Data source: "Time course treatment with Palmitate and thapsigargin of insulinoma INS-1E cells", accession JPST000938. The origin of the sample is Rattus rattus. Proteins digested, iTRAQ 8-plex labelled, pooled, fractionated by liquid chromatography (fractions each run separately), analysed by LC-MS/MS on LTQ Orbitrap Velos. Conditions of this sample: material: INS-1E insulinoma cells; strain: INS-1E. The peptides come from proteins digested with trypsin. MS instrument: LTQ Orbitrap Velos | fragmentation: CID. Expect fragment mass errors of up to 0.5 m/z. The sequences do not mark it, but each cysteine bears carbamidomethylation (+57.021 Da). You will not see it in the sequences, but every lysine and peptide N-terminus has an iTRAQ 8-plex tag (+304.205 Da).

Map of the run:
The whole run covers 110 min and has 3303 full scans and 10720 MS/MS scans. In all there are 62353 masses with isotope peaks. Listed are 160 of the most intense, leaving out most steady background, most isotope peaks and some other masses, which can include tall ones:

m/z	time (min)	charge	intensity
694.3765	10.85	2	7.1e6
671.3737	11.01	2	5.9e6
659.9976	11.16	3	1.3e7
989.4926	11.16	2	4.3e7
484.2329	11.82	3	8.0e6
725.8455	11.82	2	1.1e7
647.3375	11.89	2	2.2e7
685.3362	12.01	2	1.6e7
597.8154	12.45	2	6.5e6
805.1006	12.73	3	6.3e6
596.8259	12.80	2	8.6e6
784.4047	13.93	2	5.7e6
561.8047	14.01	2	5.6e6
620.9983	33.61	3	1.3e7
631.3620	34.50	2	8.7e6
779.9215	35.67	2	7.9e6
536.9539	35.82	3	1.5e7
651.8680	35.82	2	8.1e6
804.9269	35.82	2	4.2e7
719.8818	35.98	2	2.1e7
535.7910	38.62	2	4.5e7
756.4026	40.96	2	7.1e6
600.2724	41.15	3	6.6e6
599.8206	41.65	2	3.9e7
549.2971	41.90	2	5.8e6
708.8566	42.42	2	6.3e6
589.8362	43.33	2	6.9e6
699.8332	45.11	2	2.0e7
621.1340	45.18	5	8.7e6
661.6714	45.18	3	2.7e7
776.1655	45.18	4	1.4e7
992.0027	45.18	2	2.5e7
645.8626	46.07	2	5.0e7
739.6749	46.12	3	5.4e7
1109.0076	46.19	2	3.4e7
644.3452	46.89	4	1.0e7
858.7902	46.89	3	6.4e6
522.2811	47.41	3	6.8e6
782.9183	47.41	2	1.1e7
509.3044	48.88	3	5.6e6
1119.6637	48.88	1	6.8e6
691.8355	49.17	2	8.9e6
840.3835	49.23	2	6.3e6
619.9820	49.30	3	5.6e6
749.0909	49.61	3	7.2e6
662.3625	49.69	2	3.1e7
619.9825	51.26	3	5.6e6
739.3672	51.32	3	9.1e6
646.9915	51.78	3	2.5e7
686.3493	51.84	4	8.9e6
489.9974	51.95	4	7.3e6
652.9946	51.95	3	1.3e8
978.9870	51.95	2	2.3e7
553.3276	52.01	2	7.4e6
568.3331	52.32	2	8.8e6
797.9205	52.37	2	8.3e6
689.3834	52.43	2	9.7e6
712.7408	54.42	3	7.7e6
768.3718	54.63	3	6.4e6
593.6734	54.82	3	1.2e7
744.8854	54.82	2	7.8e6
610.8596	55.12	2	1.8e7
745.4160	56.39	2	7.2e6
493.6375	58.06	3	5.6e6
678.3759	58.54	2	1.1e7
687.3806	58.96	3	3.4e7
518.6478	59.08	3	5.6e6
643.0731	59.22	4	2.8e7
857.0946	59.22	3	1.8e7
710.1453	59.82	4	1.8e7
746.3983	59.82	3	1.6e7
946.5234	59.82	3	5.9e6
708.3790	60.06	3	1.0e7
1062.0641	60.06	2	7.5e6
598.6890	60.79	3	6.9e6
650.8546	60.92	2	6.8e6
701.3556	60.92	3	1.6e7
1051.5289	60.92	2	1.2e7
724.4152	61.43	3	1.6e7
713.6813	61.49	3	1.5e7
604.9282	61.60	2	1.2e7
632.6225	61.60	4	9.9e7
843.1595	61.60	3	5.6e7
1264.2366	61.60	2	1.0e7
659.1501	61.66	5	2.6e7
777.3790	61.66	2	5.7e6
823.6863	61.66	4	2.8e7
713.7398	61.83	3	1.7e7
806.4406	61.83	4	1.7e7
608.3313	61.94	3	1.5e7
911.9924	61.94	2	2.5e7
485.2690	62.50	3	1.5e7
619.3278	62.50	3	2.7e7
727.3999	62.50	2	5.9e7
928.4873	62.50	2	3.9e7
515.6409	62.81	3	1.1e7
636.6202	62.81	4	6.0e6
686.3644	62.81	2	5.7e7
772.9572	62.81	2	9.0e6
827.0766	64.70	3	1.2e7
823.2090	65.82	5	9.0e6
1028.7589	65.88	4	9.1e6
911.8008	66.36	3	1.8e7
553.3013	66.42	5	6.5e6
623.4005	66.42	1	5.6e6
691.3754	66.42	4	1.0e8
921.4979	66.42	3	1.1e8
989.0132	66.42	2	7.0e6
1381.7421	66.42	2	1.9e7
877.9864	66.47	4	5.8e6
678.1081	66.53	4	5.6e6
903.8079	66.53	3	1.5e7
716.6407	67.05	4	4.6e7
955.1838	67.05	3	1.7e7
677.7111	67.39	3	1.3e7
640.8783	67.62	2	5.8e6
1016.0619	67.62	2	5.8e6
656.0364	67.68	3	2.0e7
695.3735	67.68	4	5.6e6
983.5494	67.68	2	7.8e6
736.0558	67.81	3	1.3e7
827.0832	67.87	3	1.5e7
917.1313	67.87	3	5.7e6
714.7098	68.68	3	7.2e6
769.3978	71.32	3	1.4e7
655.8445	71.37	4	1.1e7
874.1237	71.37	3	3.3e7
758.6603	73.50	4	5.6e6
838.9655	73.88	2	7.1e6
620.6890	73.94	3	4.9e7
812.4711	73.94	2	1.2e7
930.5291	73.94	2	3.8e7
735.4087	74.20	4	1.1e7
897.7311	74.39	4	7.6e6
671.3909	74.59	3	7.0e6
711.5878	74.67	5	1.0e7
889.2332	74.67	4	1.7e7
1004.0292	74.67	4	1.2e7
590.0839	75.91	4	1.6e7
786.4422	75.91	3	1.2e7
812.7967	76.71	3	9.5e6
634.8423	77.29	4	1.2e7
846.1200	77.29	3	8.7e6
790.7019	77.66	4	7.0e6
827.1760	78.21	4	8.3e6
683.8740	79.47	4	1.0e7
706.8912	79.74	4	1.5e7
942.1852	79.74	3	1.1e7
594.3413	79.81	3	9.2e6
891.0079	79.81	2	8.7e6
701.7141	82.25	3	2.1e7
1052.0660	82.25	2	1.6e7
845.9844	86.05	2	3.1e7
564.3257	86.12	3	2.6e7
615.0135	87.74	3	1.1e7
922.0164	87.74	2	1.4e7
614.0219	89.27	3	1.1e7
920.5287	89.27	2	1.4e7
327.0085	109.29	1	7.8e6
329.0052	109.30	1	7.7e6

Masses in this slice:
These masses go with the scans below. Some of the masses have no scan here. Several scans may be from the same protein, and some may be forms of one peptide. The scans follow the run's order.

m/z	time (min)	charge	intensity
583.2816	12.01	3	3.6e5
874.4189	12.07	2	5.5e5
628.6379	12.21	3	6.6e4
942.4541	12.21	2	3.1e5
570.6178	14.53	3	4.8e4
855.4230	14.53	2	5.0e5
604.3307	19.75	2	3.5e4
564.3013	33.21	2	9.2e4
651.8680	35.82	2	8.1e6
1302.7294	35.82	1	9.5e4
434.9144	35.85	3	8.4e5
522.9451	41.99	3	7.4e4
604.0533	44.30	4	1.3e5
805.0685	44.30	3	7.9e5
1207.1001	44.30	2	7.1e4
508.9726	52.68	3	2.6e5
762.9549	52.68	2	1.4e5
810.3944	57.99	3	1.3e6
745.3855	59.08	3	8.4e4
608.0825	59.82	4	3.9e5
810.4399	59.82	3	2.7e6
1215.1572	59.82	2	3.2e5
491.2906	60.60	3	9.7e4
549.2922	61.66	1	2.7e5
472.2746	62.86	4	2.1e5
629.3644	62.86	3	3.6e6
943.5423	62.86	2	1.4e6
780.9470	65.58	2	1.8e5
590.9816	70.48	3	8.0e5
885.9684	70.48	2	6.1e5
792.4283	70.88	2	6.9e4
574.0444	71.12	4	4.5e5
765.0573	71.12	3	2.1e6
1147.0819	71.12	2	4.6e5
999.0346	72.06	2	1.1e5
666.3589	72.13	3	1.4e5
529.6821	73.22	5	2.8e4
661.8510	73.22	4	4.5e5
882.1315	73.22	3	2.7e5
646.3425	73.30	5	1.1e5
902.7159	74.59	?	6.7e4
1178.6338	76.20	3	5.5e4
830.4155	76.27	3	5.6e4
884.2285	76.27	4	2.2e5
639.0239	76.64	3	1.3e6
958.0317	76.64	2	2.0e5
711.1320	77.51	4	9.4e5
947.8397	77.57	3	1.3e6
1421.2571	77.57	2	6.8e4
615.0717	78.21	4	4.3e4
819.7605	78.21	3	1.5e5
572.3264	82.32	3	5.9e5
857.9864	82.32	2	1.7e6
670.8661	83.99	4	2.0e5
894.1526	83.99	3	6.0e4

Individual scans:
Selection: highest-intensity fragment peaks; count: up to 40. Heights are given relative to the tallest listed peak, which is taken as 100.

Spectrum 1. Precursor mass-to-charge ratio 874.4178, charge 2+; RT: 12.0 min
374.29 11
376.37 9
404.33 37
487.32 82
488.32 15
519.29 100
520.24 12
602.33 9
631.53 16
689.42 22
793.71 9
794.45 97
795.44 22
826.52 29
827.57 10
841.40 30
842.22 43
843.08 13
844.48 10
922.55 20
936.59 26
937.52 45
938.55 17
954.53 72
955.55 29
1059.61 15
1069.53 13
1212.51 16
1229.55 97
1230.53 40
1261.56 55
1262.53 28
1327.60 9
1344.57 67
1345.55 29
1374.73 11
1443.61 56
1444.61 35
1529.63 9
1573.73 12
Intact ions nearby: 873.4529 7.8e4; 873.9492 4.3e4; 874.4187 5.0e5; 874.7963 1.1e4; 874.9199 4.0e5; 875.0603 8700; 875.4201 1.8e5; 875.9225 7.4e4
Call: VDCDQHSDIAQR, probability 99%
Ions assigned: 374.29 is y3 | 487.32 is y4 | 602.33 is y5 | 689.42 is y6 | 826.52 is y7 | 954.53 is y8 | 1069.53 is y9 | 1229.55 is y10 | 1344.57 is y11 | 404.33 is b1 | 519.29 is b2 | 794.45 is b4 | 922.55 is b5 | 1059.61 is b6 | 1261.56 is b8 | 631.53 is b8²⁺ | 1374.73 is b9 | 1573.73 is b11 | 936.59 is y8-H2O | 937.52 is y8-NH3 | 1212.51 is y10-NH3 | 1327.60 is y11-NH3 | 376.37 is a1 | 488.32 is y4 iso1 | 520.24 is b2 iso1 | 795.44 is b4 iso1 | 827.57 is y7 iso1 | 938.55 is y8-NH3 iso1 | 955.55 is y8 iso1 | 1230.53 is y10 iso1 | 1262.53 is b8 iso1 | 1345.55 is y11 iso1

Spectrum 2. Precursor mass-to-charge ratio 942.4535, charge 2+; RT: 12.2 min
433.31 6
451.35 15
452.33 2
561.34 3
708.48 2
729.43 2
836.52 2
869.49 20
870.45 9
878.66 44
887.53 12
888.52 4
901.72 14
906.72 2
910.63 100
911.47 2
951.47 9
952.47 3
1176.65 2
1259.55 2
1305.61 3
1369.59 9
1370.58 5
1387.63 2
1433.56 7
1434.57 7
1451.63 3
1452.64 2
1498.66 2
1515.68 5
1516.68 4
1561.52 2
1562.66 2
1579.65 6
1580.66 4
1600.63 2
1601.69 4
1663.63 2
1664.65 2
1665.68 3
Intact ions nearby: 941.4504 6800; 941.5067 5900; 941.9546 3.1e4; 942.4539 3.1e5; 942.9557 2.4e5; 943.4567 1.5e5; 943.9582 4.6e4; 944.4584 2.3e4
Call: QQM[Oxidation]GADGM[Oxidation]YDK, probability 90%
Ions assigned: 451.35 is y1 | 729.43 is y3 | 1451.63 is y10 | 561.34 is b2 | 708.48 is b3 | 836.52 is b5 | 951.47 is b6 | 1433.56 is b10 | 1305.61 is y9-H2O | 452.33 is y1 iso1 | 952.47 is b6 iso1 | 1452.64 is y10 iso1

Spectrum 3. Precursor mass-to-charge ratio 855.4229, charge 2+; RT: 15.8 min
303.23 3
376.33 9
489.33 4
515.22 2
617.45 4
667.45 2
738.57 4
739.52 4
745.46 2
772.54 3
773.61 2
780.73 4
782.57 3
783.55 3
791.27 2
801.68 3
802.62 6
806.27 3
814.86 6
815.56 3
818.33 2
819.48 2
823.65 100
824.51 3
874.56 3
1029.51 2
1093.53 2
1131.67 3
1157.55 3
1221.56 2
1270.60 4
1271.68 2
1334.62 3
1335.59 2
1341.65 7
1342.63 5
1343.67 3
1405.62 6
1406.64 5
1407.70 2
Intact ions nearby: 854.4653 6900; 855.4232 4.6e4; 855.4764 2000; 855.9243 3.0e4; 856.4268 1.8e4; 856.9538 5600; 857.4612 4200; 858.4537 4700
Call: ALQQEQEM[Oxidation]EQR, probability 90%
Ions assigned: 303.23 is y2 | 1093.53 is y8 | 1221.56 is y9 | 1334.62 is y10 | 376.33 is b1 | 489.33 is b2 | 617.45 is b3 | 745.46 is b4 | 874.56 is b5 | 1131.67 is b7 | 1407.70 is b9 | 818.33 is y6-H2O | 1335.59 is y10 iso1

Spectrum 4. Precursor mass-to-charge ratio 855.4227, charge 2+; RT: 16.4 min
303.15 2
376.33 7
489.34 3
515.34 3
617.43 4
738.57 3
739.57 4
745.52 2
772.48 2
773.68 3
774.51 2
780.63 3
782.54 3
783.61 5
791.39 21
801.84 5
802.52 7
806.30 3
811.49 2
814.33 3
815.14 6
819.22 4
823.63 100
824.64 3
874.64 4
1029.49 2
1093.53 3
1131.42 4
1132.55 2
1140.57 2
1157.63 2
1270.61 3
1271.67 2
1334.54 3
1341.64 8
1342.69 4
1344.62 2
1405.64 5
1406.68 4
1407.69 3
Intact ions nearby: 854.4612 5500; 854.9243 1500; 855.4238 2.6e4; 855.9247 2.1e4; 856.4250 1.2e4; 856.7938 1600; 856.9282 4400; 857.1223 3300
The same precursor as scan 3. Recurring here: scan 3's b2, b3, b4, b5, b7, y2, y8 and y10.
Call: ALQQEQEM[Oxidation]EQR, probability 90%
Ions assigned: 303.15 is y2 | 1093.53 is y8 | 1334.54 is y10 | 376.33 is b1 | 489.34 is b2 | 617.43 is b3 | 745.52 is b4 | 874.64 is b5 | 1131.42 is b7 | 819.22 is y6-NH3 | 1132.55 is b7 iso1

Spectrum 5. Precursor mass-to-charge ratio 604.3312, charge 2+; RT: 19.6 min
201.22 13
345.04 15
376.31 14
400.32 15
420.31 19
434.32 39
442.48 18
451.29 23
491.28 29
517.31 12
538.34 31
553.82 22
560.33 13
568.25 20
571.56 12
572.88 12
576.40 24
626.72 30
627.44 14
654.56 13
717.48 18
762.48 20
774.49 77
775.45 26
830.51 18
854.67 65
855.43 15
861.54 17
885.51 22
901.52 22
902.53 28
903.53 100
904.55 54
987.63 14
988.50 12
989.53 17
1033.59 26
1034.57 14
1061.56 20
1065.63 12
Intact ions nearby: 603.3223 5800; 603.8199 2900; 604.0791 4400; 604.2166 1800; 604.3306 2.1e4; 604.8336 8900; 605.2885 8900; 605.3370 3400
Call: EGSLAVGDR, probability 80%; EGSPSTAVR, probability 15%
Ions assigned (top candidate): 517.31 is y5 | 717.48 is y7 | 774.49 is y8 | 434.32 is b1 | 491.28 is b2 | 762.48 is b5 | 861.54 is b6 | 1033.59 is b8 | 560.33 is b3-H2O | 775.45 is y8 iso1 | 1034.57 is b8 iso1

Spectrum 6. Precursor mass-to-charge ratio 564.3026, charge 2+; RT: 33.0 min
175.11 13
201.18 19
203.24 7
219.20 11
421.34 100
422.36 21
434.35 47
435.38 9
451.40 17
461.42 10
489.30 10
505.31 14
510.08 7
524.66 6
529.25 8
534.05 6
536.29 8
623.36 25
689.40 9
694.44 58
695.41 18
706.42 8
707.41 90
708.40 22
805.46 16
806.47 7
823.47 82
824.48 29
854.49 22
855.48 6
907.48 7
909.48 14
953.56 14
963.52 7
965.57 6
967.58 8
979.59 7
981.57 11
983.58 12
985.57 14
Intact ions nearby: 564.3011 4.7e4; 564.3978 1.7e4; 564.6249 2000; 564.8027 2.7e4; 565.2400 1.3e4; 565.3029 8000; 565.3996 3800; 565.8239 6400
Call: EASDFVR, probability 99%
Ions assigned: 175.11 is y1 | 421.34 is y3 | 536.29 is y4 | 623.36 is y5 | 694.44 is y6 | 434.35 is b1 | 505.31 is b2 | 707.41 is b4 | 854.49 is b5 | 953.56 is b6 | 689.40 is b4-H2O | 422.36 is y3 iso1 | 435.38 is b1 iso1 | 695.41 is y6 iso1 | 708.40 is b4 iso1 | 855.48 is b5 iso1

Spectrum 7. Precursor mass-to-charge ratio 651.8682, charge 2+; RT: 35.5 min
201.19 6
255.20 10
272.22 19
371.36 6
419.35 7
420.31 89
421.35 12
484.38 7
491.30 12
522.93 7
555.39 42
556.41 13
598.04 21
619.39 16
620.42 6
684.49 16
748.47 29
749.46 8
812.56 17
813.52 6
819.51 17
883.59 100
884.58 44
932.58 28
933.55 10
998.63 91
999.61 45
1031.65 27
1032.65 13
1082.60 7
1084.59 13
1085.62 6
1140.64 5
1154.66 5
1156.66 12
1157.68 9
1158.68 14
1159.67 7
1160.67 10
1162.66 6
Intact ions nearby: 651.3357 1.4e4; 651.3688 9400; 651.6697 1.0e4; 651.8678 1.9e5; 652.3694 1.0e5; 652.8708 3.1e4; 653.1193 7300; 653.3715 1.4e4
Call: DAQEALVPR, probability 99%
Ions assigned: 272.22 is y2 | 371.36 is y3 | 484.38 is y4 | 555.39 is y5 | 684.49 is y6 | 812.56 is y7 | 883.59 is y8 | 420.31 is b1 | 491.30 is b2 | 619.39 is b3 | 748.47 is b4 | 819.51 is b5 | 932.58 is b6 | 1031.65 is b7 | 255.20 is y2-NH3 | 421.35 is b1 iso1 | 556.41 is y5 iso1 | 620.42 is b3 iso1 | 749.46 is b4 iso1 | 813.52 is y7 iso1 | 884.58 is y8 iso1 | 933.55 is b6 iso1 | 1032.65 is b7 iso1

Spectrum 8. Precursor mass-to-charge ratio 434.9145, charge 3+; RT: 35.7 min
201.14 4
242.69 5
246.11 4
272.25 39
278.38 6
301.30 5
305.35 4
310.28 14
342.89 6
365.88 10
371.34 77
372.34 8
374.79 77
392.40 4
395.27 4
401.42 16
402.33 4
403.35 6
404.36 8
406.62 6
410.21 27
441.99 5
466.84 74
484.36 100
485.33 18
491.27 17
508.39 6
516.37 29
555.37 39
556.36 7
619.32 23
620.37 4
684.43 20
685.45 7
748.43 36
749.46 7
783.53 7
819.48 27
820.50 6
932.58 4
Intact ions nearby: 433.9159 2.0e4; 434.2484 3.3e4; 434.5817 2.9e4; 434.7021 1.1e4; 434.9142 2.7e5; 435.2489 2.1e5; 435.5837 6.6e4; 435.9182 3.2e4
Same neutral mass as scan 7, in a different charge state and at about the same time. Recurring here: scan 7's b4, b5, b6, y2, y3, y4, y5 and y6.
Call: DAQEALVPR, probability 99%
Ions assigned: 272.25 is y2 | 371.34 is y3 | 484.36 is y4 | 242.69 is y4²⁺ | 555.37 is y5 | 278.38 is y5²⁺ | 684.43 is y6 | 342.89 is y6²⁺ | 491.27 is b2 | 619.32 is b3 | 310.28 is b3²⁺ | 748.43 is b4 | 374.79 is b4²⁺ | 819.48 is b5 | 410.21 is b5²⁺ | 932.58 is b6 | 466.84 is b6²⁺ | 516.37 is b7²⁺ | 365.88 is b4-H2O²⁺ | 401.42 is b5-H2O²⁺ | 372.34 is y3 iso1 | 485.33 is y4 iso1 | 556.36 is y5 iso1 | 620.37 is b3 iso1 | 685.45 is y6 iso1 | 749.46 is b4 iso1 | 820.50 is b5 iso1

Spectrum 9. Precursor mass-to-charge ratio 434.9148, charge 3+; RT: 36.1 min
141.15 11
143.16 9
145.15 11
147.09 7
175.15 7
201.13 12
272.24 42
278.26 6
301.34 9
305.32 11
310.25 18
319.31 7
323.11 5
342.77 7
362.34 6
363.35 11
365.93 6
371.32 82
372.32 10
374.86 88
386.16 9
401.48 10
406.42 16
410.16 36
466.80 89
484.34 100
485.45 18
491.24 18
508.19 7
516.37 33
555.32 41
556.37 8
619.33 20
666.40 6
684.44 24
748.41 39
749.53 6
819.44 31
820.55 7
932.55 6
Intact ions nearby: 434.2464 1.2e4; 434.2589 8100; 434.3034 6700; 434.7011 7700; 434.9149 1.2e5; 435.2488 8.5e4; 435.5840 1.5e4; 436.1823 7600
Same neutral mass as scan 7, at another charge. Shared peaks include that scan's b4, b5, b6, y2, y3, y4, y5 and y6.
Call: DAQEALVPR, probability 99%
Ions assigned: 175.15 is y1 | 272.24 is y2 | 371.32 is y3 | 484.34 is y4 | 555.32 is y5 | 278.26 is y5²⁺ | 684.44 is y6 | 342.77 is y6²⁺ | 491.24 is b2 | 619.33 is b3 | 310.25 is b3²⁺ | 748.41 is b4 | 374.86 is b4²⁺ | 819.44 is b5 | 410.16 is b5²⁺ | 932.55 is b6 | 466.80 is b6²⁺ | 516.37 is b7²⁺ | 666.40 is y6-H2O | 365.93 is b4-H2O²⁺ | 401.48 is b5-H2O²⁺ | 372.32 is y3 iso1 | 485.45 is y4 iso1 | 556.37 is y5 iso1 | 749.53 is b4 iso1 | 820.55 is b5 iso1

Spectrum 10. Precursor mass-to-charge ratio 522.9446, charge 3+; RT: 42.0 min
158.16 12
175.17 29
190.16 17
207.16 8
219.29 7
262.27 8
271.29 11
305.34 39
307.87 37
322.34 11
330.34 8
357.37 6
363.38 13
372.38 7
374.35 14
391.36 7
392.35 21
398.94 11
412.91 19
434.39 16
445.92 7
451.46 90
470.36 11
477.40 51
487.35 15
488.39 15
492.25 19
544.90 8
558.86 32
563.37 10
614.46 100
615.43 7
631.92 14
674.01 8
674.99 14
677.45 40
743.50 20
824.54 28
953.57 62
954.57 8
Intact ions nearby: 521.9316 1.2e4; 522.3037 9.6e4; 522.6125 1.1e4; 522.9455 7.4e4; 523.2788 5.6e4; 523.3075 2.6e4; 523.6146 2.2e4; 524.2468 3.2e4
Call: EEGGFEYK, probability 99%
Ions assigned: 451.46 is y1 | 614.46 is y2 | 307.87 is y2²⁺ | 743.50 is y3 | 372.38 is y3²⁺ | 445.92 is y4²⁺ | 434.39 is b1 | 563.37 is b2 | 677.45 is b4 | 824.54 is b5 | 412.91 is b5²⁺ | 953.57 is b6 | 477.40 is b6²⁺ | 558.86 is b7²⁺ | 330.34 is b4-H2O²⁺ | 615.43 is y2 iso1 | 954.57 is b6 iso1

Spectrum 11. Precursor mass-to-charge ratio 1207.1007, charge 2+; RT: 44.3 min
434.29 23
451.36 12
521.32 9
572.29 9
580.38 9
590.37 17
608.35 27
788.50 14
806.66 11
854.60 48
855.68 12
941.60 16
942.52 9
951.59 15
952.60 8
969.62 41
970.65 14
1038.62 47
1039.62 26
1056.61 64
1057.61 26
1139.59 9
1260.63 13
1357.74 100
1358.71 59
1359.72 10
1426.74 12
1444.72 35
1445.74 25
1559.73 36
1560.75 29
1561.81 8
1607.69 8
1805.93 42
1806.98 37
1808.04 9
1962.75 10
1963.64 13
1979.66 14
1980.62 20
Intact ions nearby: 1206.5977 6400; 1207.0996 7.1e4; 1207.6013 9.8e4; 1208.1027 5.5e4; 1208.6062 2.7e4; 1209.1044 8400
Call: ESSPTYSPGFSDSTSGAK, probability 99%
Ions assigned: 451.36 is y1 | 854.60 is y6 | 1056.61 is y8 | 1260.63 is y10 | 1357.74 is y11 | 1444.72 is y12 | 1607.69 is y13 | 1805.93 is y15 | 434.29 is b1 | 521.32 is b2 | 608.35 is b3 | 806.66 is b5 | 1559.73 is b12 | 590.37 is b3-H2O | 788.50 is b5-H2O | 580.38 is a3 | 941.60 is a6 | 951.59 is y7-H2O or b6-H2O | 969.62 is y7 or b6 | 1038.62 is b7-H2O or y8-H2O | 1426.74 is b11-H2O or y12-H2O | 855.68 is y6 iso1 | 1057.61 is y8 iso1 | 1358.71 is y11 iso1 | 1445.74 is y12 iso1 | 1560.75 is b12 iso1 | 1806.98 is y15 iso1

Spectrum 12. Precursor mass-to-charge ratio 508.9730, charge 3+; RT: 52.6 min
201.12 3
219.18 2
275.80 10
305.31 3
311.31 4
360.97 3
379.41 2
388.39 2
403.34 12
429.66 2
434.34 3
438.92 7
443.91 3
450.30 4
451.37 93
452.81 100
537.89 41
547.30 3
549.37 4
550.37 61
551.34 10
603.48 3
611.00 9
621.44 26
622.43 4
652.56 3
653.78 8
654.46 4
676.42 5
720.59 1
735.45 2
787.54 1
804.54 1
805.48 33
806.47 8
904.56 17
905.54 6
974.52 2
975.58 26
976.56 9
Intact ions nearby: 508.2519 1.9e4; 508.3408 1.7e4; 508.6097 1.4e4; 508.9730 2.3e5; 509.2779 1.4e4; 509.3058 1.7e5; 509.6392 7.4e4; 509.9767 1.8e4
Call: ELEEVAVK, probability 99%
Ions assigned: 451.37 is y1 | 550.37 is y2 | 275.80 is y2²⁺ | 621.44 is y3 | 311.31 is y3²⁺ | 720.59 is y4 | 360.97 is y4²⁺ | 547.30 is b2 | 676.42 is b3 | 805.48 is b4 | 403.34 is b4²⁺ | 904.56 is b5 | 452.81 is b5²⁺ | 975.58 is b6 | 537.89 is b7²⁺ | 603.48 is y3-H2O | 443.91 is b5-H2O²⁺ | 551.34 is y2 iso1 | 622.43 is y3 iso1 | 806.47 is b4 iso1 | 905.54 is b5 iso1 | 976.56 is b6 iso1

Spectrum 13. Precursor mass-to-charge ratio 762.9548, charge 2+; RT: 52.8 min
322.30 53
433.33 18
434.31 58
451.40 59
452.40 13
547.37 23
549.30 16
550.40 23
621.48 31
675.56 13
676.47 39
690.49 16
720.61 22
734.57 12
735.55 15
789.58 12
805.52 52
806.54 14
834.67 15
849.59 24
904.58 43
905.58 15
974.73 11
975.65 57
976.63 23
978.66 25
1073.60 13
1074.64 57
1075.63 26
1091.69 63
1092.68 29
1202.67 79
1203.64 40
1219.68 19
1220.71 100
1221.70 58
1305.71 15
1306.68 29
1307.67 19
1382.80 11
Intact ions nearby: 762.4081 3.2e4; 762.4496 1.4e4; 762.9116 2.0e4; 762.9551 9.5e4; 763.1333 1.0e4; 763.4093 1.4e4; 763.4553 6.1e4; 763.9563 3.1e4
The same neutral mass as scan 12, at another charge and at about the same time. Shared peaks include that scan's b3, b4, b5, b6, y1, y2, y3 and y4.
Call: ELEEVAVK, probability 99%
Ions assigned: 451.40 is y1 | 550.40 is y2 | 621.48 is y3 | 720.61 is y4 | 849.59 is y5 | 978.66 is y6 | 1091.69 is y7 | 434.31 is b1 | 547.37 is b2 | 676.47 is b3 | 805.52 is b4 | 904.58 is b5 | 975.65 is b6 | 1074.64 is b7 | 433.33 is y1-H2O | 452.40 is y1 iso1 | 806.54 is b4 iso1 | 905.58 is b5 iso1 | 976.63 is b6 iso1 | 1075.63 is b7 iso1 | 1092.68 is y7 iso1

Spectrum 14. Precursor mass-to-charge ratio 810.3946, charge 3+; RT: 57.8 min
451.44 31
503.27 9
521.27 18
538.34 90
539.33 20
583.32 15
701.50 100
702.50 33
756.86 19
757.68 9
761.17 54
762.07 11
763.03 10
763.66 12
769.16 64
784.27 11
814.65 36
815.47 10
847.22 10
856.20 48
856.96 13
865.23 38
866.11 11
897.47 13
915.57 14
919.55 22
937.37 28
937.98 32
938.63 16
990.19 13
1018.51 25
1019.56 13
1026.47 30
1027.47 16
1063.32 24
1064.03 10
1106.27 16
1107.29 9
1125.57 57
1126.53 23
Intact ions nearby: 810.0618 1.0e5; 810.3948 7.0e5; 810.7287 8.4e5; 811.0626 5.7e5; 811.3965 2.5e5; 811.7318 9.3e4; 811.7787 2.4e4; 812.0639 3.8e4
Call: unidentified

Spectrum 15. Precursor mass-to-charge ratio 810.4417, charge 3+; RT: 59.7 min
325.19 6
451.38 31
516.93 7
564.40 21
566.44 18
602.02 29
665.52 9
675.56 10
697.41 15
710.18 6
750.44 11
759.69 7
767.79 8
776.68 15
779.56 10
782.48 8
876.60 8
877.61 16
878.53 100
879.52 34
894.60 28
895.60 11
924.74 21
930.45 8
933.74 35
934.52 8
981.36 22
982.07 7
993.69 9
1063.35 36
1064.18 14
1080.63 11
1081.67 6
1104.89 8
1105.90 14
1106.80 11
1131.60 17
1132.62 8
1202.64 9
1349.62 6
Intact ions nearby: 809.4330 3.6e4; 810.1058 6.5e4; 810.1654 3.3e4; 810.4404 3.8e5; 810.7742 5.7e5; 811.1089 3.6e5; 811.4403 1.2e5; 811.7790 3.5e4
Call: ESSAAQPGVAFSVDNTIK, probability 99%
Ions assigned: 451.38 is y1 | 564.40 is y2 | 665.52 is y3 | 779.56 is y4 | 894.60 is y5 | 993.69 is y6 | 1080.63 is y7 | 776.68 is y12²⁺ | 750.44 is b5 | 878.53 is b6 | 516.93 is b8²⁺ | 1131.60 is b9 | 566.44 is b9²⁺ | 1202.64 is b10 | 602.02 is b10²⁺ | 1349.62 is b11 | 675.56 is b11²⁺ | 933.74 is b16²⁺ | 877.61 is y5-NH3 | 710.18 is b12-H2O²⁺ | 759.69 is b13-H2O²⁺ | 924.74 is b16-H2O²⁺ | 879.52 is b6 iso1 | 895.60 is y5 iso1 | 1081.67 is y7 iso1 | 1132.62 is b9 iso1

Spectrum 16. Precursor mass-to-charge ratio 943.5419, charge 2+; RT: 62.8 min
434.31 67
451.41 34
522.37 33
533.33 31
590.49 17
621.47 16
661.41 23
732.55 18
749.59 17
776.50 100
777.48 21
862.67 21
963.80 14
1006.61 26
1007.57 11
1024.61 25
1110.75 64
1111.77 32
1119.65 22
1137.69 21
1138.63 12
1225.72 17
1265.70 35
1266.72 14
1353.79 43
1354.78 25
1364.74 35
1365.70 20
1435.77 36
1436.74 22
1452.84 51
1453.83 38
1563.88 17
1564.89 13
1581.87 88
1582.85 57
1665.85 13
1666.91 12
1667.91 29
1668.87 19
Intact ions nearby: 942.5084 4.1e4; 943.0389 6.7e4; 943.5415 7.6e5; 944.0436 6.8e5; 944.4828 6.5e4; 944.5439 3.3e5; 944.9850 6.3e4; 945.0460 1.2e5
Call: EVGADFTIQVAK, probability 99%
Ions assigned: 451.41 is y1 | 522.37 is y2 | 621.47 is y3 | 749.59 is y4 | 862.67 is y5 | 963.80 is y6 | 1110.75 is y7 | 1225.72 is y8 | 1353.79 is y10 | 1452.84 is y11 | 434.31 is b1 | 533.33 is b2 | 590.49 is b3 | 661.41 is b4 | 776.50 is b5 | 1024.61 is b7 | 1137.69 is b8 | 1265.70 is b9 | 1364.74 is b10 | 1435.77 is b11 | 732.55 is y4-NH3 | 1006.61 is b7-H2O | 1119.65 is b8-H2O | 777.48 is b5 iso1 | 1007.57 is b7-H2O iso1 | 1111.77 is y7 iso1 | 1138.63 is b8 iso1 | 1266.72 is b9 iso1 | 1354.78 is y10 iso1 | 1365.70 is b10 iso1 | 1436.74 is b11 iso1 | 1453.83 is y11 iso1

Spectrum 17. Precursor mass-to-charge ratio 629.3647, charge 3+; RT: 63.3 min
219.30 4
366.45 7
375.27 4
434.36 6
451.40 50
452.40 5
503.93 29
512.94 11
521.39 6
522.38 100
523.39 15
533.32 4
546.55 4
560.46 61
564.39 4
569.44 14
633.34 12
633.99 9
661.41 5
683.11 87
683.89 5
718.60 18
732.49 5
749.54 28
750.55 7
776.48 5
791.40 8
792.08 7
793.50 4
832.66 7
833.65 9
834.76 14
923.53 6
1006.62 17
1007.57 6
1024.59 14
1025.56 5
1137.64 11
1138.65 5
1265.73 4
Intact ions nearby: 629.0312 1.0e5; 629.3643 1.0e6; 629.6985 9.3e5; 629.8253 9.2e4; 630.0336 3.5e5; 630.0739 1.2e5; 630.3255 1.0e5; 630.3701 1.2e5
The same neutral mass as scan 16, at another charge. Shared peaks include scan 16's b4, b5, b7, b8, b9, y1, y2 and y4.
Call: EVGADFTIQVAK, probability 99%
Ions assigned: 451.40 is y1 | 522.38 is y2 | 749.54 is y4 | 375.27 is y4²⁺ | 533.32 is b2 | 661.41 is b4 | 776.48 is b5 | 923.53 is b6 | 1024.59 is b7 | 512.94 is b7²⁺ | 1137.64 is b8 | 569.44 is b8²⁺ | 1265.73 is b9 | 633.34 is b9²⁺ | 683.11 is b10²⁺ | 718.60 is b11²⁺ | 732.49 is y4-NH3 | 1006.62 is b7-H2O | 503.93 is b7-H2O²⁺ | 560.46 is b8-H2O²⁺ | 452.40 is y1 iso1 | 523.39 is y2 iso1 | 750.55 is y4 iso1 | 1007.57 is b7-H2O iso1 | 1025.56 is b7 iso1 | 1138.65 is b8 iso1

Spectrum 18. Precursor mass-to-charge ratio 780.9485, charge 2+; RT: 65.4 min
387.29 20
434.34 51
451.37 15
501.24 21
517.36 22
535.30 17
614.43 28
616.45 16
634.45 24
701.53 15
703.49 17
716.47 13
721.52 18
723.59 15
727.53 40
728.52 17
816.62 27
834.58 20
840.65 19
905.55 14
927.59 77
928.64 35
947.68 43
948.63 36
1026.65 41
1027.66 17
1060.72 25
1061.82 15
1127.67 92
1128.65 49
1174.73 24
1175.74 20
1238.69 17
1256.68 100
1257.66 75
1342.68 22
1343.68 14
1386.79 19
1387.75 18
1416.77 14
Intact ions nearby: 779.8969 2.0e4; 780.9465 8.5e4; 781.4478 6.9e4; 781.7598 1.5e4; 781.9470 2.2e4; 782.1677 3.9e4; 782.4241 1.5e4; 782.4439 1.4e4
Call: ETVSILLNPDR, probability 99%
Ions assigned: 387.29 is y3 | 501.24 is y4 | 614.43 is y5 | 727.53 is y6 | 840.65 is y7 | 927.59 is y8 | 1026.65 is y9 | 1127.67 is y10 | 434.34 is b1 | 535.30 is b2 | 634.45 is b3 | 721.52 is b4 | 834.58 is b5 | 947.68 is b6 | 1060.72 is b7 | 1174.73 is b8 | 1386.79 is b10 | 517.36 is b2-H2O | 616.45 is b3-H2O | 703.49 is b4-H2O | 816.62 is b5-H2O | 728.52 is y6 iso1 | 928.64 is y8 iso1 | 1027.66 is y9 iso1 | 1061.82 is b7 iso1 | 1128.65 is y10 iso1 | 1175.74 is b8 iso1 | 1387.75 is b10 iso1

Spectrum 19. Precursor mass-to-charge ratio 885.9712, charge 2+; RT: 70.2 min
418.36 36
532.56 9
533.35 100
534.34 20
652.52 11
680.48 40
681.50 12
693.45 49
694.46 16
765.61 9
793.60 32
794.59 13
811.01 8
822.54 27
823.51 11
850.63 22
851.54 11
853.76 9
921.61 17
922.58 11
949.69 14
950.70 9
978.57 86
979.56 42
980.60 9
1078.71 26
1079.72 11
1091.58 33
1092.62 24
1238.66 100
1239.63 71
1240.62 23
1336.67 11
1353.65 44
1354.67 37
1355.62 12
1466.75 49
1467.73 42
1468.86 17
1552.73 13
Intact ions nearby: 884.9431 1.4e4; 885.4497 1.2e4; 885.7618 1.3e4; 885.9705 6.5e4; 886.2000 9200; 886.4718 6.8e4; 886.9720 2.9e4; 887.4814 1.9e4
Call: LDFIGVEGSNYPR, probability 99%
Ions assigned: 693.45 is y6 | 822.54 is y7 | 921.61 is y8 | 978.57 is y9 | 1091.58 is y10 | 1238.66 is y11 | 1353.65 is y12 | 418.36 is b1 | 533.35 is b2 | 680.48 is b3 | 793.60 is b4 | 850.63 is b5 | 949.69 is b6 | 1078.71 is b7 | 652.52 is a3 | 765.61 is a4 | 1336.67 is y12-NH3 or b10 | 534.34 is b2 iso1 | 681.50 is b3 iso1 | 694.46 is y6 iso1 | 794.59 is b4 iso1 | 823.51 is y7 iso1 | 851.54 is b5 iso1 | 922.58 is y8 iso1 | 950.70 is b6 iso1 | 979.56 is y9 iso1 | 1079.72 is b7 iso1 | 1092.62 is y10 iso1 | 1239.63 is y11 iso1 | 1354.67 is y12 iso1

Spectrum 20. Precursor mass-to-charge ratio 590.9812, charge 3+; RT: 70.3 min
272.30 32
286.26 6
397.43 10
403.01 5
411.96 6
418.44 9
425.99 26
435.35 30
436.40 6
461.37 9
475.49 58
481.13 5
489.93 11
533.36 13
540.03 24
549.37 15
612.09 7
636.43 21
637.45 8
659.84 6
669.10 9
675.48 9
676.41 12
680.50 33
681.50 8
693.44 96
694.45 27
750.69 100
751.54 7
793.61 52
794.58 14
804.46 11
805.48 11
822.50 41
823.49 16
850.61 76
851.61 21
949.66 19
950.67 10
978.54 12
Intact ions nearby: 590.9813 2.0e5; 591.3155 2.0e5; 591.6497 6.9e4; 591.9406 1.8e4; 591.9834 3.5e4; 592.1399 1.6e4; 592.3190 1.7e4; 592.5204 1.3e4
Same neutral mass as scan 19, at another charge and at about the same time. The peaks in common include that scan's b2, b3, b4, b5, b6, y6, y7 and y9.
Call: LDFIGVEGSNYPR, probability 99%
Ions assigned: 272.30 is y2 | 435.35 is y3 | 549.37 is y4 | 636.43 is y5 | 693.44 is y6 | 822.50 is y7 | 411.96 is y7²⁺ | 461.37 is y8²⁺ | 978.54 is y9 | 489.93 is y9²⁺ | 418.44 is b1 | 533.36 is b2 | 680.50 is b3 | 793.61 is b4 | 397.43 is b4²⁺ | 850.61 is b5 | 425.99 is b5²⁺ | 949.66 is b6 | 475.49 is b6²⁺ | 540.03 is b7²⁺ | 612.09 is b9²⁺ | 669.10 is b10²⁺ | 750.69 is b11²⁺ | 676.41 is y6-NH3 | 804.46 is y7-H2O | 403.01 is y7-H2O²⁺ | 659.84 is b10-H2O²⁺ | 436.40 is y3 iso1 | 637.45 is y5 iso1 | 681.50 is b3 iso1 | 694.45 is y6 iso1 | 794.58 is b4 iso1 | 823.49 is y7 iso1 | 851.61 is b5 iso1 | 950.67 is b6 iso1

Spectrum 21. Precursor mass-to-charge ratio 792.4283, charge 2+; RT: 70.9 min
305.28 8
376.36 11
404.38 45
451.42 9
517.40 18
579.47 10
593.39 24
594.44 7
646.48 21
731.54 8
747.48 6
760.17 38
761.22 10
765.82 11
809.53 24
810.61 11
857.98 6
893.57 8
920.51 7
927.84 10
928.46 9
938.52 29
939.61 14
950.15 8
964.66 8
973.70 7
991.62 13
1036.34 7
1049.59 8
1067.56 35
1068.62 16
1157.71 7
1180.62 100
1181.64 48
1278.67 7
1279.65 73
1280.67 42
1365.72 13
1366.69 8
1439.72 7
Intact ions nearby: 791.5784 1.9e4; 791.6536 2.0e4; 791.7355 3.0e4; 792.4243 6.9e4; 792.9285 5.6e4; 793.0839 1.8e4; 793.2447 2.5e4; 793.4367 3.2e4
Call: VLEESEASFLR, probability 99%
Ions assigned: 593.39 is y5 | 809.53 is y7 | 938.52 is y8 | 1067.56 is y9 | 1180.62 is y10 | 404.38 is b1 | 517.40 is b2 | 646.48 is b3 | 991.62 is b6 | 920.51 is y8-H2O | 1049.59 is y9-H2O | 973.70 is b6-H2O | 1278.67 is b9-H2O | 376.36 is a1 | 747.48 is a4 | 594.44 is y5 iso1 | 810.61 is y7 iso1 | 939.61 is y8 iso1 | 1068.62 is y9 iso1 | 1181.64 is y10 iso1

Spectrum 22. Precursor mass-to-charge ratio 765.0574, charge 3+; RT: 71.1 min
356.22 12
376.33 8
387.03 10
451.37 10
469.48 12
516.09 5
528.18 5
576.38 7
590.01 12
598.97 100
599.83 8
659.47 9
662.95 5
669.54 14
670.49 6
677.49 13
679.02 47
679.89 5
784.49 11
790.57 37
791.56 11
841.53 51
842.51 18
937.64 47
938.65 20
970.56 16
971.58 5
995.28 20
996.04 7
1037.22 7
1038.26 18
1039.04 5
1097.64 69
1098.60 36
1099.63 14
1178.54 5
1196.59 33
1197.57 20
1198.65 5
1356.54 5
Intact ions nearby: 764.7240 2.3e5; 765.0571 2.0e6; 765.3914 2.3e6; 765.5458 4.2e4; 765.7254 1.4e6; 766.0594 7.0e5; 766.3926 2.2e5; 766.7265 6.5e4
Call: ASLTLFCPEEGDW[Dioxidation]K, probability 90%
Ions assigned: 451.37 is y1 | 669.54 is y2 | 784.49 is y3 | 841.53 is y4 | 970.56 is y5 | 1099.63 is y6 | 1196.59 is y7 | 598.97 is y7²⁺ | 1356.54 is y8 | 679.02 is y8²⁺ | 376.33 is b1 | 576.38 is b3 | 677.49 is b4 | 790.57 is b5 | 937.64 is b6 | 469.48 is b6²⁺ | 1097.64 is b7 | 1178.54 is y7-H2O | 590.01 is y7-H2O²⁺ | 659.47 is b4-H2O | 670.49 is y2 iso1 | 791.56 is b5 iso1 | 842.51 is y4 iso1 | 938.65 is b6 iso1 | 971.58 is y5 iso1 | 1098.60 is b7 iso1 | 1197.57 is y7 iso1

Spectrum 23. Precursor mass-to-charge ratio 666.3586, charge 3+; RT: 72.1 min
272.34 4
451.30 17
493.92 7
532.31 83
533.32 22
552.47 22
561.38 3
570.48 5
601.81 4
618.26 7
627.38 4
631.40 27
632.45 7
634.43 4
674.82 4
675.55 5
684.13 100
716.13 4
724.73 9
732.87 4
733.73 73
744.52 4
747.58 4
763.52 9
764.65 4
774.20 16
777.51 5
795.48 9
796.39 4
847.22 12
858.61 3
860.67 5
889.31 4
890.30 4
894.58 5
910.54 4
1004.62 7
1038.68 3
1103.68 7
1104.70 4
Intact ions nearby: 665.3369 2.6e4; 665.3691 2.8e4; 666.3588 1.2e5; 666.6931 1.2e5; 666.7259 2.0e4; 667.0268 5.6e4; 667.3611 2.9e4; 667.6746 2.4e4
Call: DLTEFQTNLVPYPR, probability 99%
Ions assigned: 272.34 is y2 | 532.31 is y4 | 631.40 is y5 | 744.52 is y6 | 858.61 is y7 | 732.87 is y12²⁺ | 634.43 is b3 | 763.52 is b4 | 910.54 is b5 | 1038.68 is b6 | 570.48 is b7²⁺ | 627.38 is b8²⁺ | 684.13 is b9²⁺ | 733.73 is b10²⁺ | 561.38 is b7-H2O²⁺ | 724.73 is b10-H2O²⁺ or y12-NH3²⁺ | 632.45 is y5 iso1 | 764.65 is b4 iso1

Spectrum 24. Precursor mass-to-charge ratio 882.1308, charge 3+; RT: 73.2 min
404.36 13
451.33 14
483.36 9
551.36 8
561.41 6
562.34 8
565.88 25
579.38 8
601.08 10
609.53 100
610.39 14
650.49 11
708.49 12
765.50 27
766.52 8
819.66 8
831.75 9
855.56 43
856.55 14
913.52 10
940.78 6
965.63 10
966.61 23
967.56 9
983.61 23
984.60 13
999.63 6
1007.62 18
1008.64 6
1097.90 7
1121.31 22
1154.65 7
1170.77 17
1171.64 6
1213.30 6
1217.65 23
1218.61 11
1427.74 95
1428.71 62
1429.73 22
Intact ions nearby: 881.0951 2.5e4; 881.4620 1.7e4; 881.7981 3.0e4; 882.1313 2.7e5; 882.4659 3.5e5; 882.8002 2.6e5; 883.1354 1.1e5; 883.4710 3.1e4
Call: VFVDIEFTGDPHQFEQK, probability 99%
Ions assigned: 451.33 is y1 | 579.38 is y2 | 708.49 is y3 | 855.56 is y4 | 983.61 is y5 | 1217.65 is y7 | 609.53 is y7²⁺ | 819.66 is y11²⁺ | 940.78 is y13²⁺ | 1121.31 is y16²⁺ | 404.36 is b1 | 551.36 is b2 | 650.49 is b3 | 765.50 is b4 | 1007.62 is b6 | 1154.65 is b7 | 1427.74 is b10 | 831.75 is b12²⁺ | 1097.90 is b16²⁺ | 562.34 is y2-NH3 | 965.63 is y5-H2O | 966.61 is y5-NH3 | 766.52 is b4 iso1 | 856.55 is y4 iso1 | 967.56 is y5-NH3 iso1 | 984.60 is y5 iso1 | 1008.64 is b6 iso1 | 1218.61 is y7 iso1 | 1428.71 is b10 iso1

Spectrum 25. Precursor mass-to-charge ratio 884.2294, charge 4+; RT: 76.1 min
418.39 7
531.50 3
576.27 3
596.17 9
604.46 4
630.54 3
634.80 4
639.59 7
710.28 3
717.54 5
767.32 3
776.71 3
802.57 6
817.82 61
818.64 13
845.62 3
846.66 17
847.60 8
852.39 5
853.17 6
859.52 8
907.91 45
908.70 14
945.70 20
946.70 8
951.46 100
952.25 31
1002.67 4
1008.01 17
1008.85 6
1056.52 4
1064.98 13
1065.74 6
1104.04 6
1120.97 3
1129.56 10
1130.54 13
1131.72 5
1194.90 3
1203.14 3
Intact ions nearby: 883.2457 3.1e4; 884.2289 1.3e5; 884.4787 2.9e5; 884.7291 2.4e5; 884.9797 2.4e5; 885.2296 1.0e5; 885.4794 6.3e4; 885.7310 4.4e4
Call: IGELEVGQM[Oxidation]ENISPGQIIDEPIRPVNIPR, probability 99%
Ions assigned: 531.50 is y9²⁺ | 596.17 is y10²⁺ | 907.91 is y16²⁺ | 951.46 is y17²⁺ | 1008.01 is y18²⁺ | 1064.98 is y19²⁺ | 1129.56 is y20²⁺ | 418.39 is b1 | 604.46 is b3 | 717.54 is b4 | 846.66 is b5 | 945.70 is b6 | 1002.67 is b7 | 1130.54 is b8 | 817.82 is b12²⁺ | 847.60 is b5 iso1 | 1131.72 is b8 iso1

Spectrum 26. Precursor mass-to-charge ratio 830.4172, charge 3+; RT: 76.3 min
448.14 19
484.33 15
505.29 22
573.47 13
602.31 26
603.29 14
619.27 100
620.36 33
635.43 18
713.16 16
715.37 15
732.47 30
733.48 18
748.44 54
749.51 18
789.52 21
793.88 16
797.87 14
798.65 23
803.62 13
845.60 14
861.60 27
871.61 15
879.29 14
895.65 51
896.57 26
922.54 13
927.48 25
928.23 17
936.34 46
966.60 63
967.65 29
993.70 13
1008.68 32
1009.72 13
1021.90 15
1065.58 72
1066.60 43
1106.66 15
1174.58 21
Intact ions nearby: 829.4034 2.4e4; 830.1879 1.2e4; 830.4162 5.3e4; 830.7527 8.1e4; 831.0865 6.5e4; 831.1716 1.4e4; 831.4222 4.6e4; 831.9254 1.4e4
Call: GDSALFAVNGFNM[Oxidation]LINGGSER, probability 99%
Ions assigned: 448.14 is y4 | 505.29 is y5 | 619.27 is y6 | 732.47 is y7 | 845.60 is y8 | 1106.66 is y10 | 713.16 is y13²⁺ | 797.87 is y15²⁺ | 871.61 is y16²⁺ | 635.43 is b4 | 748.44 is b5 | 895.65 is b6 | 966.60 is b7 | 1065.58 is b8 | 936.34 is b15²⁺ | 1021.90 is b17²⁺ | 602.31 is y6-NH3 | 715.37 is y7-NH3 | 603.29 is y6-NH3 iso1 | 620.36 is y6 iso1 | 733.48 is y7 iso1 | 896.57 is b6 iso1 | 967.65 is b7 iso1 | 1066.60 is b8 iso1

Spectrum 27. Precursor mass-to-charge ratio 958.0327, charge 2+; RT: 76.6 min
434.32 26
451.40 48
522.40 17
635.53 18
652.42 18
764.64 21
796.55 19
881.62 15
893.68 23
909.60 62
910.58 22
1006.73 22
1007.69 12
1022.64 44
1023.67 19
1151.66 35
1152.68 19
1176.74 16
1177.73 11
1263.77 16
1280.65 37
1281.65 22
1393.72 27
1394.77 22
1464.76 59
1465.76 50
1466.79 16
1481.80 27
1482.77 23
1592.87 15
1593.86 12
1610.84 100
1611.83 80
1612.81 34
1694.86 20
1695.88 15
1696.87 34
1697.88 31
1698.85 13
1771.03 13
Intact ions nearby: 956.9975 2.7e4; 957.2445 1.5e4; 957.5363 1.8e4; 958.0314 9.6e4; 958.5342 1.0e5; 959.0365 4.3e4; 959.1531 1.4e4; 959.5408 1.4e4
Call: EW[Dioxidation]SGLLEELAK, probability 90%
Ions assigned: 451.40 is y1 | 522.40 is y2 | 635.53 is y3 | 764.64 is y4 | 893.68 is y5 | 1006.73 is y6 | 1176.74 is y8 | 1263.77 is y9 | 1481.80 is y10 | 434.32 is b1 | 652.42 is b2 | 796.55 is b4 | 909.60 is b5 | 1022.64 is b6 | 1151.66 is b7 | 1280.65 is b8 | 1393.72 is b9 | 1464.76 is b10 | 881.62 is a5 | 910.58 is b5 iso1 | 1007.69 is y6 iso1 | 1023.67 is b6 iso1 | 1152.68 is b7 iso1 | 1177.73 is y8 iso1 | 1281.65 is b8 iso1 | 1394.77 is b9 iso1 | 1465.76 is b10 iso1 | 1482.77 is y10 iso1

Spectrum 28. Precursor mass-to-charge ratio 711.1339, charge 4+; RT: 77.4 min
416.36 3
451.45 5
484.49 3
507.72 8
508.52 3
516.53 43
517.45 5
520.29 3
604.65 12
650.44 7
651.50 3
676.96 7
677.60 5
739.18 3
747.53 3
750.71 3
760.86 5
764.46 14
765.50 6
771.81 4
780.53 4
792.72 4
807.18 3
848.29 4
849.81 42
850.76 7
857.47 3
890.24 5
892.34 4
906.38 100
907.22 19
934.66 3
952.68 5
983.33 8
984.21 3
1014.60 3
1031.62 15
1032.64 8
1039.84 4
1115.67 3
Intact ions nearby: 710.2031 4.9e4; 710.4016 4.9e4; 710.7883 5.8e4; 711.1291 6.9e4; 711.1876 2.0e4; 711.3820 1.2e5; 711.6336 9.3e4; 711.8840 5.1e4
Call: VDSILLTHIGDDNLPGINSM[Oxidation]LQR, probability 90%
Ions assigned: 416.36 is y3 | 650.44 is y5 | 764.46 is y6 | 934.66 is y8 | 1031.62 is y9 | 516.53 is y9²⁺ | 677.60 is b10²⁺ | 792.72 is b12²⁺ | 849.81 is b13²⁺ | 906.38 is b14²⁺ | 983.33 is b16²⁺ | 1039.84 is b17²⁺ | 1014.60 is y9-NH3 | 651.50 is y5 iso1 | 765.50 is y6 iso1 | 1032.64 is y9 iso1

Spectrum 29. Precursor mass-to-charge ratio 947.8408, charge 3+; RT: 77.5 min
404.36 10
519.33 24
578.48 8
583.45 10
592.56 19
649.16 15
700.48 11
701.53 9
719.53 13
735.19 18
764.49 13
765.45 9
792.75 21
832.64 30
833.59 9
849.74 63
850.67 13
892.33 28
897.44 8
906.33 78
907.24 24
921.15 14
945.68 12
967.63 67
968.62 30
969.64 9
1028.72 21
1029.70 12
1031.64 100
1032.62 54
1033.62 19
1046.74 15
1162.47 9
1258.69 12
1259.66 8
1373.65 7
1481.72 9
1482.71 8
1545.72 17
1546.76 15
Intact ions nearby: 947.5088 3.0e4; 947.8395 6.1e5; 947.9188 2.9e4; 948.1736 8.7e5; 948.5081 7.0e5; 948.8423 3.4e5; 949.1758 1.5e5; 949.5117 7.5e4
The same neutral mass as scan 28, at another charge and at about the same time. The peaks in common include scan 28's b12²⁺, b13²⁺, b14²⁺, y6 and y9.
Call: VDSILLTHIGDDNLPGINSM[Oxidation]LQR, probability 99%
Ions assigned: 764.49 is y6 | 1031.64 is y9 | 1258.69 is y11 | 1373.65 is y12 | 1545.72 is y14 | 1162.47 is y21²⁺ | 404.36 is b1 | 519.33 is b2 | 719.53 is b4 | 832.64 is b5 | 945.68 is b6 | 1046.74 is b7 | 592.56 is b8²⁺ | 649.16 is b9²⁺ | 735.19 is b11²⁺ | 792.75 is b12²⁺ | 849.74 is b13²⁺ | 906.33 is b14²⁺ | 1028.72 is b7-H2O | 578.48 is a3 | 833.59 is b5 iso1 | 1029.70 is b7-H2O iso1 | 1032.62 is y9 iso1 | 1259.66 is y11 iso1 | 1546.76 is y14 iso1

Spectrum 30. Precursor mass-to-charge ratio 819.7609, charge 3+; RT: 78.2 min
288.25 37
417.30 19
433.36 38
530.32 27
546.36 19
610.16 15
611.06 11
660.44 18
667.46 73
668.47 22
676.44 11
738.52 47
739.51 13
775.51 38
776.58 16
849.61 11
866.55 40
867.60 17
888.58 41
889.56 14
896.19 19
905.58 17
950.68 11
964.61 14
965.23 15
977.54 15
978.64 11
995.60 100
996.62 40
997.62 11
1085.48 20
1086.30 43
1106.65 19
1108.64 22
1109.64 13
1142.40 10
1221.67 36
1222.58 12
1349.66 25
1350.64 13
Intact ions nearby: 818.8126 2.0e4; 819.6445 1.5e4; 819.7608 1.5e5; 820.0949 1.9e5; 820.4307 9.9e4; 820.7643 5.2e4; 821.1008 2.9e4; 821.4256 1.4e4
Call: QLNDLW[Dioxidation]DQIEQAHLELR, probability 90%
Ions assigned: 288.25 is y2 | 417.30 is y3 | 530.32 is y4 | 667.46 is y5 | 738.52 is y6 | 866.55 is y7 | 995.60 is y8 | 1108.64 is y9 | 676.44 is y11²⁺ | 433.36 is b1 | 660.44 is b3 | 775.51 is b4 | 888.58 is b5 | 1106.65 is b6 | 1221.67 is b7 | 1349.66 is b8 | 896.19 is b12²⁺ | 964.61 is b13²⁺ | 1085.48 is b15²⁺ | 1142.40 is b16²⁺ | 849.61 is y7-NH3 | 977.54 is y8-H2O | 668.47 is y5 iso1 | 739.51 is y6 iso1 | 776.58 is b4 iso1 | 867.60 is y7 iso1 | 889.56 is b5 iso1 | 978.64 is y8-H2O iso1 | 996.62 is y8 iso1 | 1109.64 is y9 iso1 | 1222.58 is b7 iso1 | 1350.64 is b8 iso1

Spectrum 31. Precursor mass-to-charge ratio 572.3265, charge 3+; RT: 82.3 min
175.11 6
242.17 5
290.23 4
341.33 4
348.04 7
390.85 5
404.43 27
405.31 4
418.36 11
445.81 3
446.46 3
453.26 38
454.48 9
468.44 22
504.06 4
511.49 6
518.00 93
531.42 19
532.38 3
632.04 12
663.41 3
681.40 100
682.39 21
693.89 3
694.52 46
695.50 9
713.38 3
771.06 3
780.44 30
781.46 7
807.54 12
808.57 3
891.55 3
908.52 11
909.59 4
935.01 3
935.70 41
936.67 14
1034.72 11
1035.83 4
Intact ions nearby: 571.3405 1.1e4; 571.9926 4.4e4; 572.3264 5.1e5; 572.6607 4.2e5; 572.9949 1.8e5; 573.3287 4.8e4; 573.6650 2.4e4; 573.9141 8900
Call: ILYLQVLDYDR, probability 99%
Ions assigned: 175.11 is y1 | 290.23 is y2 | 453.26 is y3 | 681.40 is y5 | 341.33 is y5²⁺ | 780.44 is y6 | 390.85 is y6²⁺ | 908.52 is y7 | 511.49 is y8²⁺ | 418.36 is b1 | 531.42 is b2 | 694.52 is b3 | 807.54 is b4 | 404.43 is b4²⁺ | 935.70 is b5 | 468.44 is b5²⁺ | 1034.72 is b6 | 518.00 is b6²⁺ | 632.04 is b8²⁺ | 713.38 is b9²⁺ | 771.06 is b10²⁺ | 663.41 is y5-H2O | 891.55 is y7-NH3 | 445.81 is y7-H2O²⁺ | 532.38 is b2 iso1 | 682.39 is y5 iso1 | 695.50 is b3 iso1 | 781.46 is y6 iso1 | 808.57 is b4 iso1 | 909.59 is y7 iso1 | 936.67 is b5 iso1 | 1035.83 is b6 iso1

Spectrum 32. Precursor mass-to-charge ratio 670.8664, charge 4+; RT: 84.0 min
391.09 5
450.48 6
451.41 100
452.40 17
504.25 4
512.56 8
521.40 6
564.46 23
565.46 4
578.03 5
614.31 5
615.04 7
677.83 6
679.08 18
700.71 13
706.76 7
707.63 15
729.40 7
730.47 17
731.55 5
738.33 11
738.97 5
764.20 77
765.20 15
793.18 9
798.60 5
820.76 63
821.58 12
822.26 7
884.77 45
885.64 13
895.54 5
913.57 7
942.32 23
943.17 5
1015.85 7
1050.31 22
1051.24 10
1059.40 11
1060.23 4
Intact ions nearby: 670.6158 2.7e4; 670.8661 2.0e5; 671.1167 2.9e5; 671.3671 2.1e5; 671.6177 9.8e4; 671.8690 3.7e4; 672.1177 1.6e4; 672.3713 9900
Call: YFDVRELEGLLQDM[Oxidation]SIK, probability 99%
Ions assigned: 451.41 is y1 | 564.46 is y2 | 798.60 is y4 | 913.57 is y5 | 521.40 is y6²⁺ | 578.03 is y7²⁺ | 730.47 is b3 | 679.08 is b8²⁺ | 707.63 is b9²⁺ | 764.20 is b10²⁺ | 820.76 is b11²⁺ | 884.77 is b12²⁺ | 942.32 is b13²⁺ | 1015.85 is b14²⁺ | 1059.40 is b15²⁺ | 895.54 is y5-H2O | 1050.31 is b15-H2O²⁺ | 452.40 is y1 iso1 | 565.46 is y2 iso1 | 731.55 is b3 iso1

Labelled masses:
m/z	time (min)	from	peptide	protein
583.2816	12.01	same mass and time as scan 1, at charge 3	VDCDQHSDIAQR	Erp44
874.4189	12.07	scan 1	VDCDQHSDIAQR	Erp44
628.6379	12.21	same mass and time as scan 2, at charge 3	QQM[Oxidation]GADGM[Oxidation]YDK	Pax6
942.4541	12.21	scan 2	QQM[Oxidation]GADGM[Oxidation]YDK	Pax6
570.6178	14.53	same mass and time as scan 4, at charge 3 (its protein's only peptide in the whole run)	ALQQEQEM[Oxidation]EQR	Gatad2a (rests on one peptide)
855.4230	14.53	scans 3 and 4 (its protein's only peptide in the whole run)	ALQQEQEM[Oxidation]EQR	Gatad2a (rests on one peptide)
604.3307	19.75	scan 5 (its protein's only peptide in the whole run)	EGSLAVGDR (uncertain)	Dlg5, if the peptide is right (rests on one peptide)
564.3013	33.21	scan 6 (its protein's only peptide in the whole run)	EASDFVR	Slc25a36 (rests on one peptide)
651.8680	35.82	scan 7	DAQEALVPR	Tceal6
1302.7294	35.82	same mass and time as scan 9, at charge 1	DAQEALVPR	Tceal6
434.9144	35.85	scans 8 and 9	DAQEALVPR	Tceal6
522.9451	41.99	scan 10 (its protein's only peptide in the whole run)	EEGGFEYK	Copg1 (rests on one peptide)
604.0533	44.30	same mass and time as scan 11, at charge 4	ESSPTYSPGFSDSTSGAK	Map1b
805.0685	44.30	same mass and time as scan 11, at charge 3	ESSPTYSPGFSDSTSGAK	Map1b
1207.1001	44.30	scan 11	ESSPTYSPGFSDSTSGAK	Map1b
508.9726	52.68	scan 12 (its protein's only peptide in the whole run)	ELEEVAVK	Tcp11l1 (rests on one peptide)
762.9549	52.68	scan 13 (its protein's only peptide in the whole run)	ELEEVAVK	Tcp11l1 (rests on one peptide)
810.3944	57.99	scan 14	unknown	-
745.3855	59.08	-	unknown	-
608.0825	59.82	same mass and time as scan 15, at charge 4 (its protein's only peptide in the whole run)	ESSAAQPGVAFSVDNTIK	Shoc2 (rests on one peptide)
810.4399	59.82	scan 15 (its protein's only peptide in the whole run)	ESSAAQPGVAFSVDNTIK	Shoc2 (rests on one peptide)
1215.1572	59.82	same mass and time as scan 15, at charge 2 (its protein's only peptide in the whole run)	ESSAAQPGVAFSVDNTIK	Shoc2 (rests on one peptide)
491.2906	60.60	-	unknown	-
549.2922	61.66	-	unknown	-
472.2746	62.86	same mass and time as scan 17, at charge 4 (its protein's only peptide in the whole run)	EVGADFTIQVAK	Sord (rests on one peptide)
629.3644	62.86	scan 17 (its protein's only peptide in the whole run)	EVGADFTIQVAK	Sord (rests on one peptide)
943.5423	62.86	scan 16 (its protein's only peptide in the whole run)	EVGADFTIQVAK	Sord (rests on one peptide)
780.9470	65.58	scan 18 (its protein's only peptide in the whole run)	ETVSILLNPDR	Trpc4ap (rests on one peptide)
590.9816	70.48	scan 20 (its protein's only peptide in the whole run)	LDFIGVEGSNYPR	Ubap2l (rests on one peptide)
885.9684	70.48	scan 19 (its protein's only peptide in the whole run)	LDFIGVEGSNYPR	Ubap2l (rests on one peptide)
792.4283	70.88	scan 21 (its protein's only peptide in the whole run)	VLEESEASFLR	Traf3ip2 (rests on one peptide)
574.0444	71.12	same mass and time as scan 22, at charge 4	ASLTLFCPEEGDW[Dioxidation]K	Map1b
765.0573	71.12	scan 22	ASLTLFCPEEGDW[Dioxidation]K	Map1b
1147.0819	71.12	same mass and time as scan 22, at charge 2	ASLTLFCPEEGDW[Dioxidation]K	Map1b
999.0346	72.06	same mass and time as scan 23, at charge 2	DLTEFQTNLVPYPR	Tuba1a (or a close relative)
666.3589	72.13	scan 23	DLTEFQTNLVPYPR	Tuba1a (or a close relative)
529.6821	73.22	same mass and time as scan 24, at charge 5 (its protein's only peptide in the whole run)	VFVDIEFTGDPHQFEQK	Ube4a (rests on one peptide)
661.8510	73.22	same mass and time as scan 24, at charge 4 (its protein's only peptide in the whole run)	VFVDIEFTGDPHQFEQK	Ube4a (rests on one peptide)
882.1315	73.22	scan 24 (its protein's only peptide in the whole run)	VFVDIEFTGDPHQFEQK	Ube4a (rests on one peptide)
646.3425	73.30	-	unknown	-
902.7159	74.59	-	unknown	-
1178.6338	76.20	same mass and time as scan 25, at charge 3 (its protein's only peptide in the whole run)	IGELEVGQM[Oxidation]ENISPGQIIDEPIRPVNIPR	Myo5a (rests on one peptide)
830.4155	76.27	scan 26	GDSALFAVNGFNM[Oxidation]LINGGSER	Map1b
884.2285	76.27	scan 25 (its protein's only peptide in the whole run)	IGELEVGQM[Oxidation]ENISPGQIIDEPIRPVNIPR	Myo5a (rests on one peptide)
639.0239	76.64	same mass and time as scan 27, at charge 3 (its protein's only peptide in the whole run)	EW[Dioxidation]SGLLEELAK	Pfkp (rests on one peptide)
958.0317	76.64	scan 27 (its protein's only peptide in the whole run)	EW[Dioxidation]SGLLEELAK	Pfkp (rests on one peptide)
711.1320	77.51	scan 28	VDSILLTHIGDDNLPGINSM[Oxidation]LQR	Map1b
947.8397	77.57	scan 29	VDSILLTHIGDDNLPGINSM[Oxidation]LQR	Map1b
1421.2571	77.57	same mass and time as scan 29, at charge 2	VDSILLTHIGDDNLPGINSM[Oxidation]LQR	Map1b
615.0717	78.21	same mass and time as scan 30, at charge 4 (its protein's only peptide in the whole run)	QLNDLW[Dioxidation]DQIEQAHLELR	Cdc5l (rests on one peptide)
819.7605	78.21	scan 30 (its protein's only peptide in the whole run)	QLNDLW[Dioxidation]DQIEQAHLELR	Cdc5l (rests on one peptide)
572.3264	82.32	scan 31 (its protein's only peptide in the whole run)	ILYLQVLDYDR	Syt7 (rests on one peptide)
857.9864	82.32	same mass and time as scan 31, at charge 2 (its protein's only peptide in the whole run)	ILYLQVLDYDR	Syt7 (rests on one peptide)
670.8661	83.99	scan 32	YFDVRELEGLLQDM[Oxidation]SIK	Mia3
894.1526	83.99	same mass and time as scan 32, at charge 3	YFDVRELEGLLQDM[Oxidation]SIK	Mia3

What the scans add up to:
- Scans 11, 22, 26, 28 and 29: 4 peptides of Microtubule-associated protein 1B (Map1b, P15205, Rattus norvegicus). These scans cover residues 184-197, 270-290, 304-326 and 1784-1801 of its 2461 residues.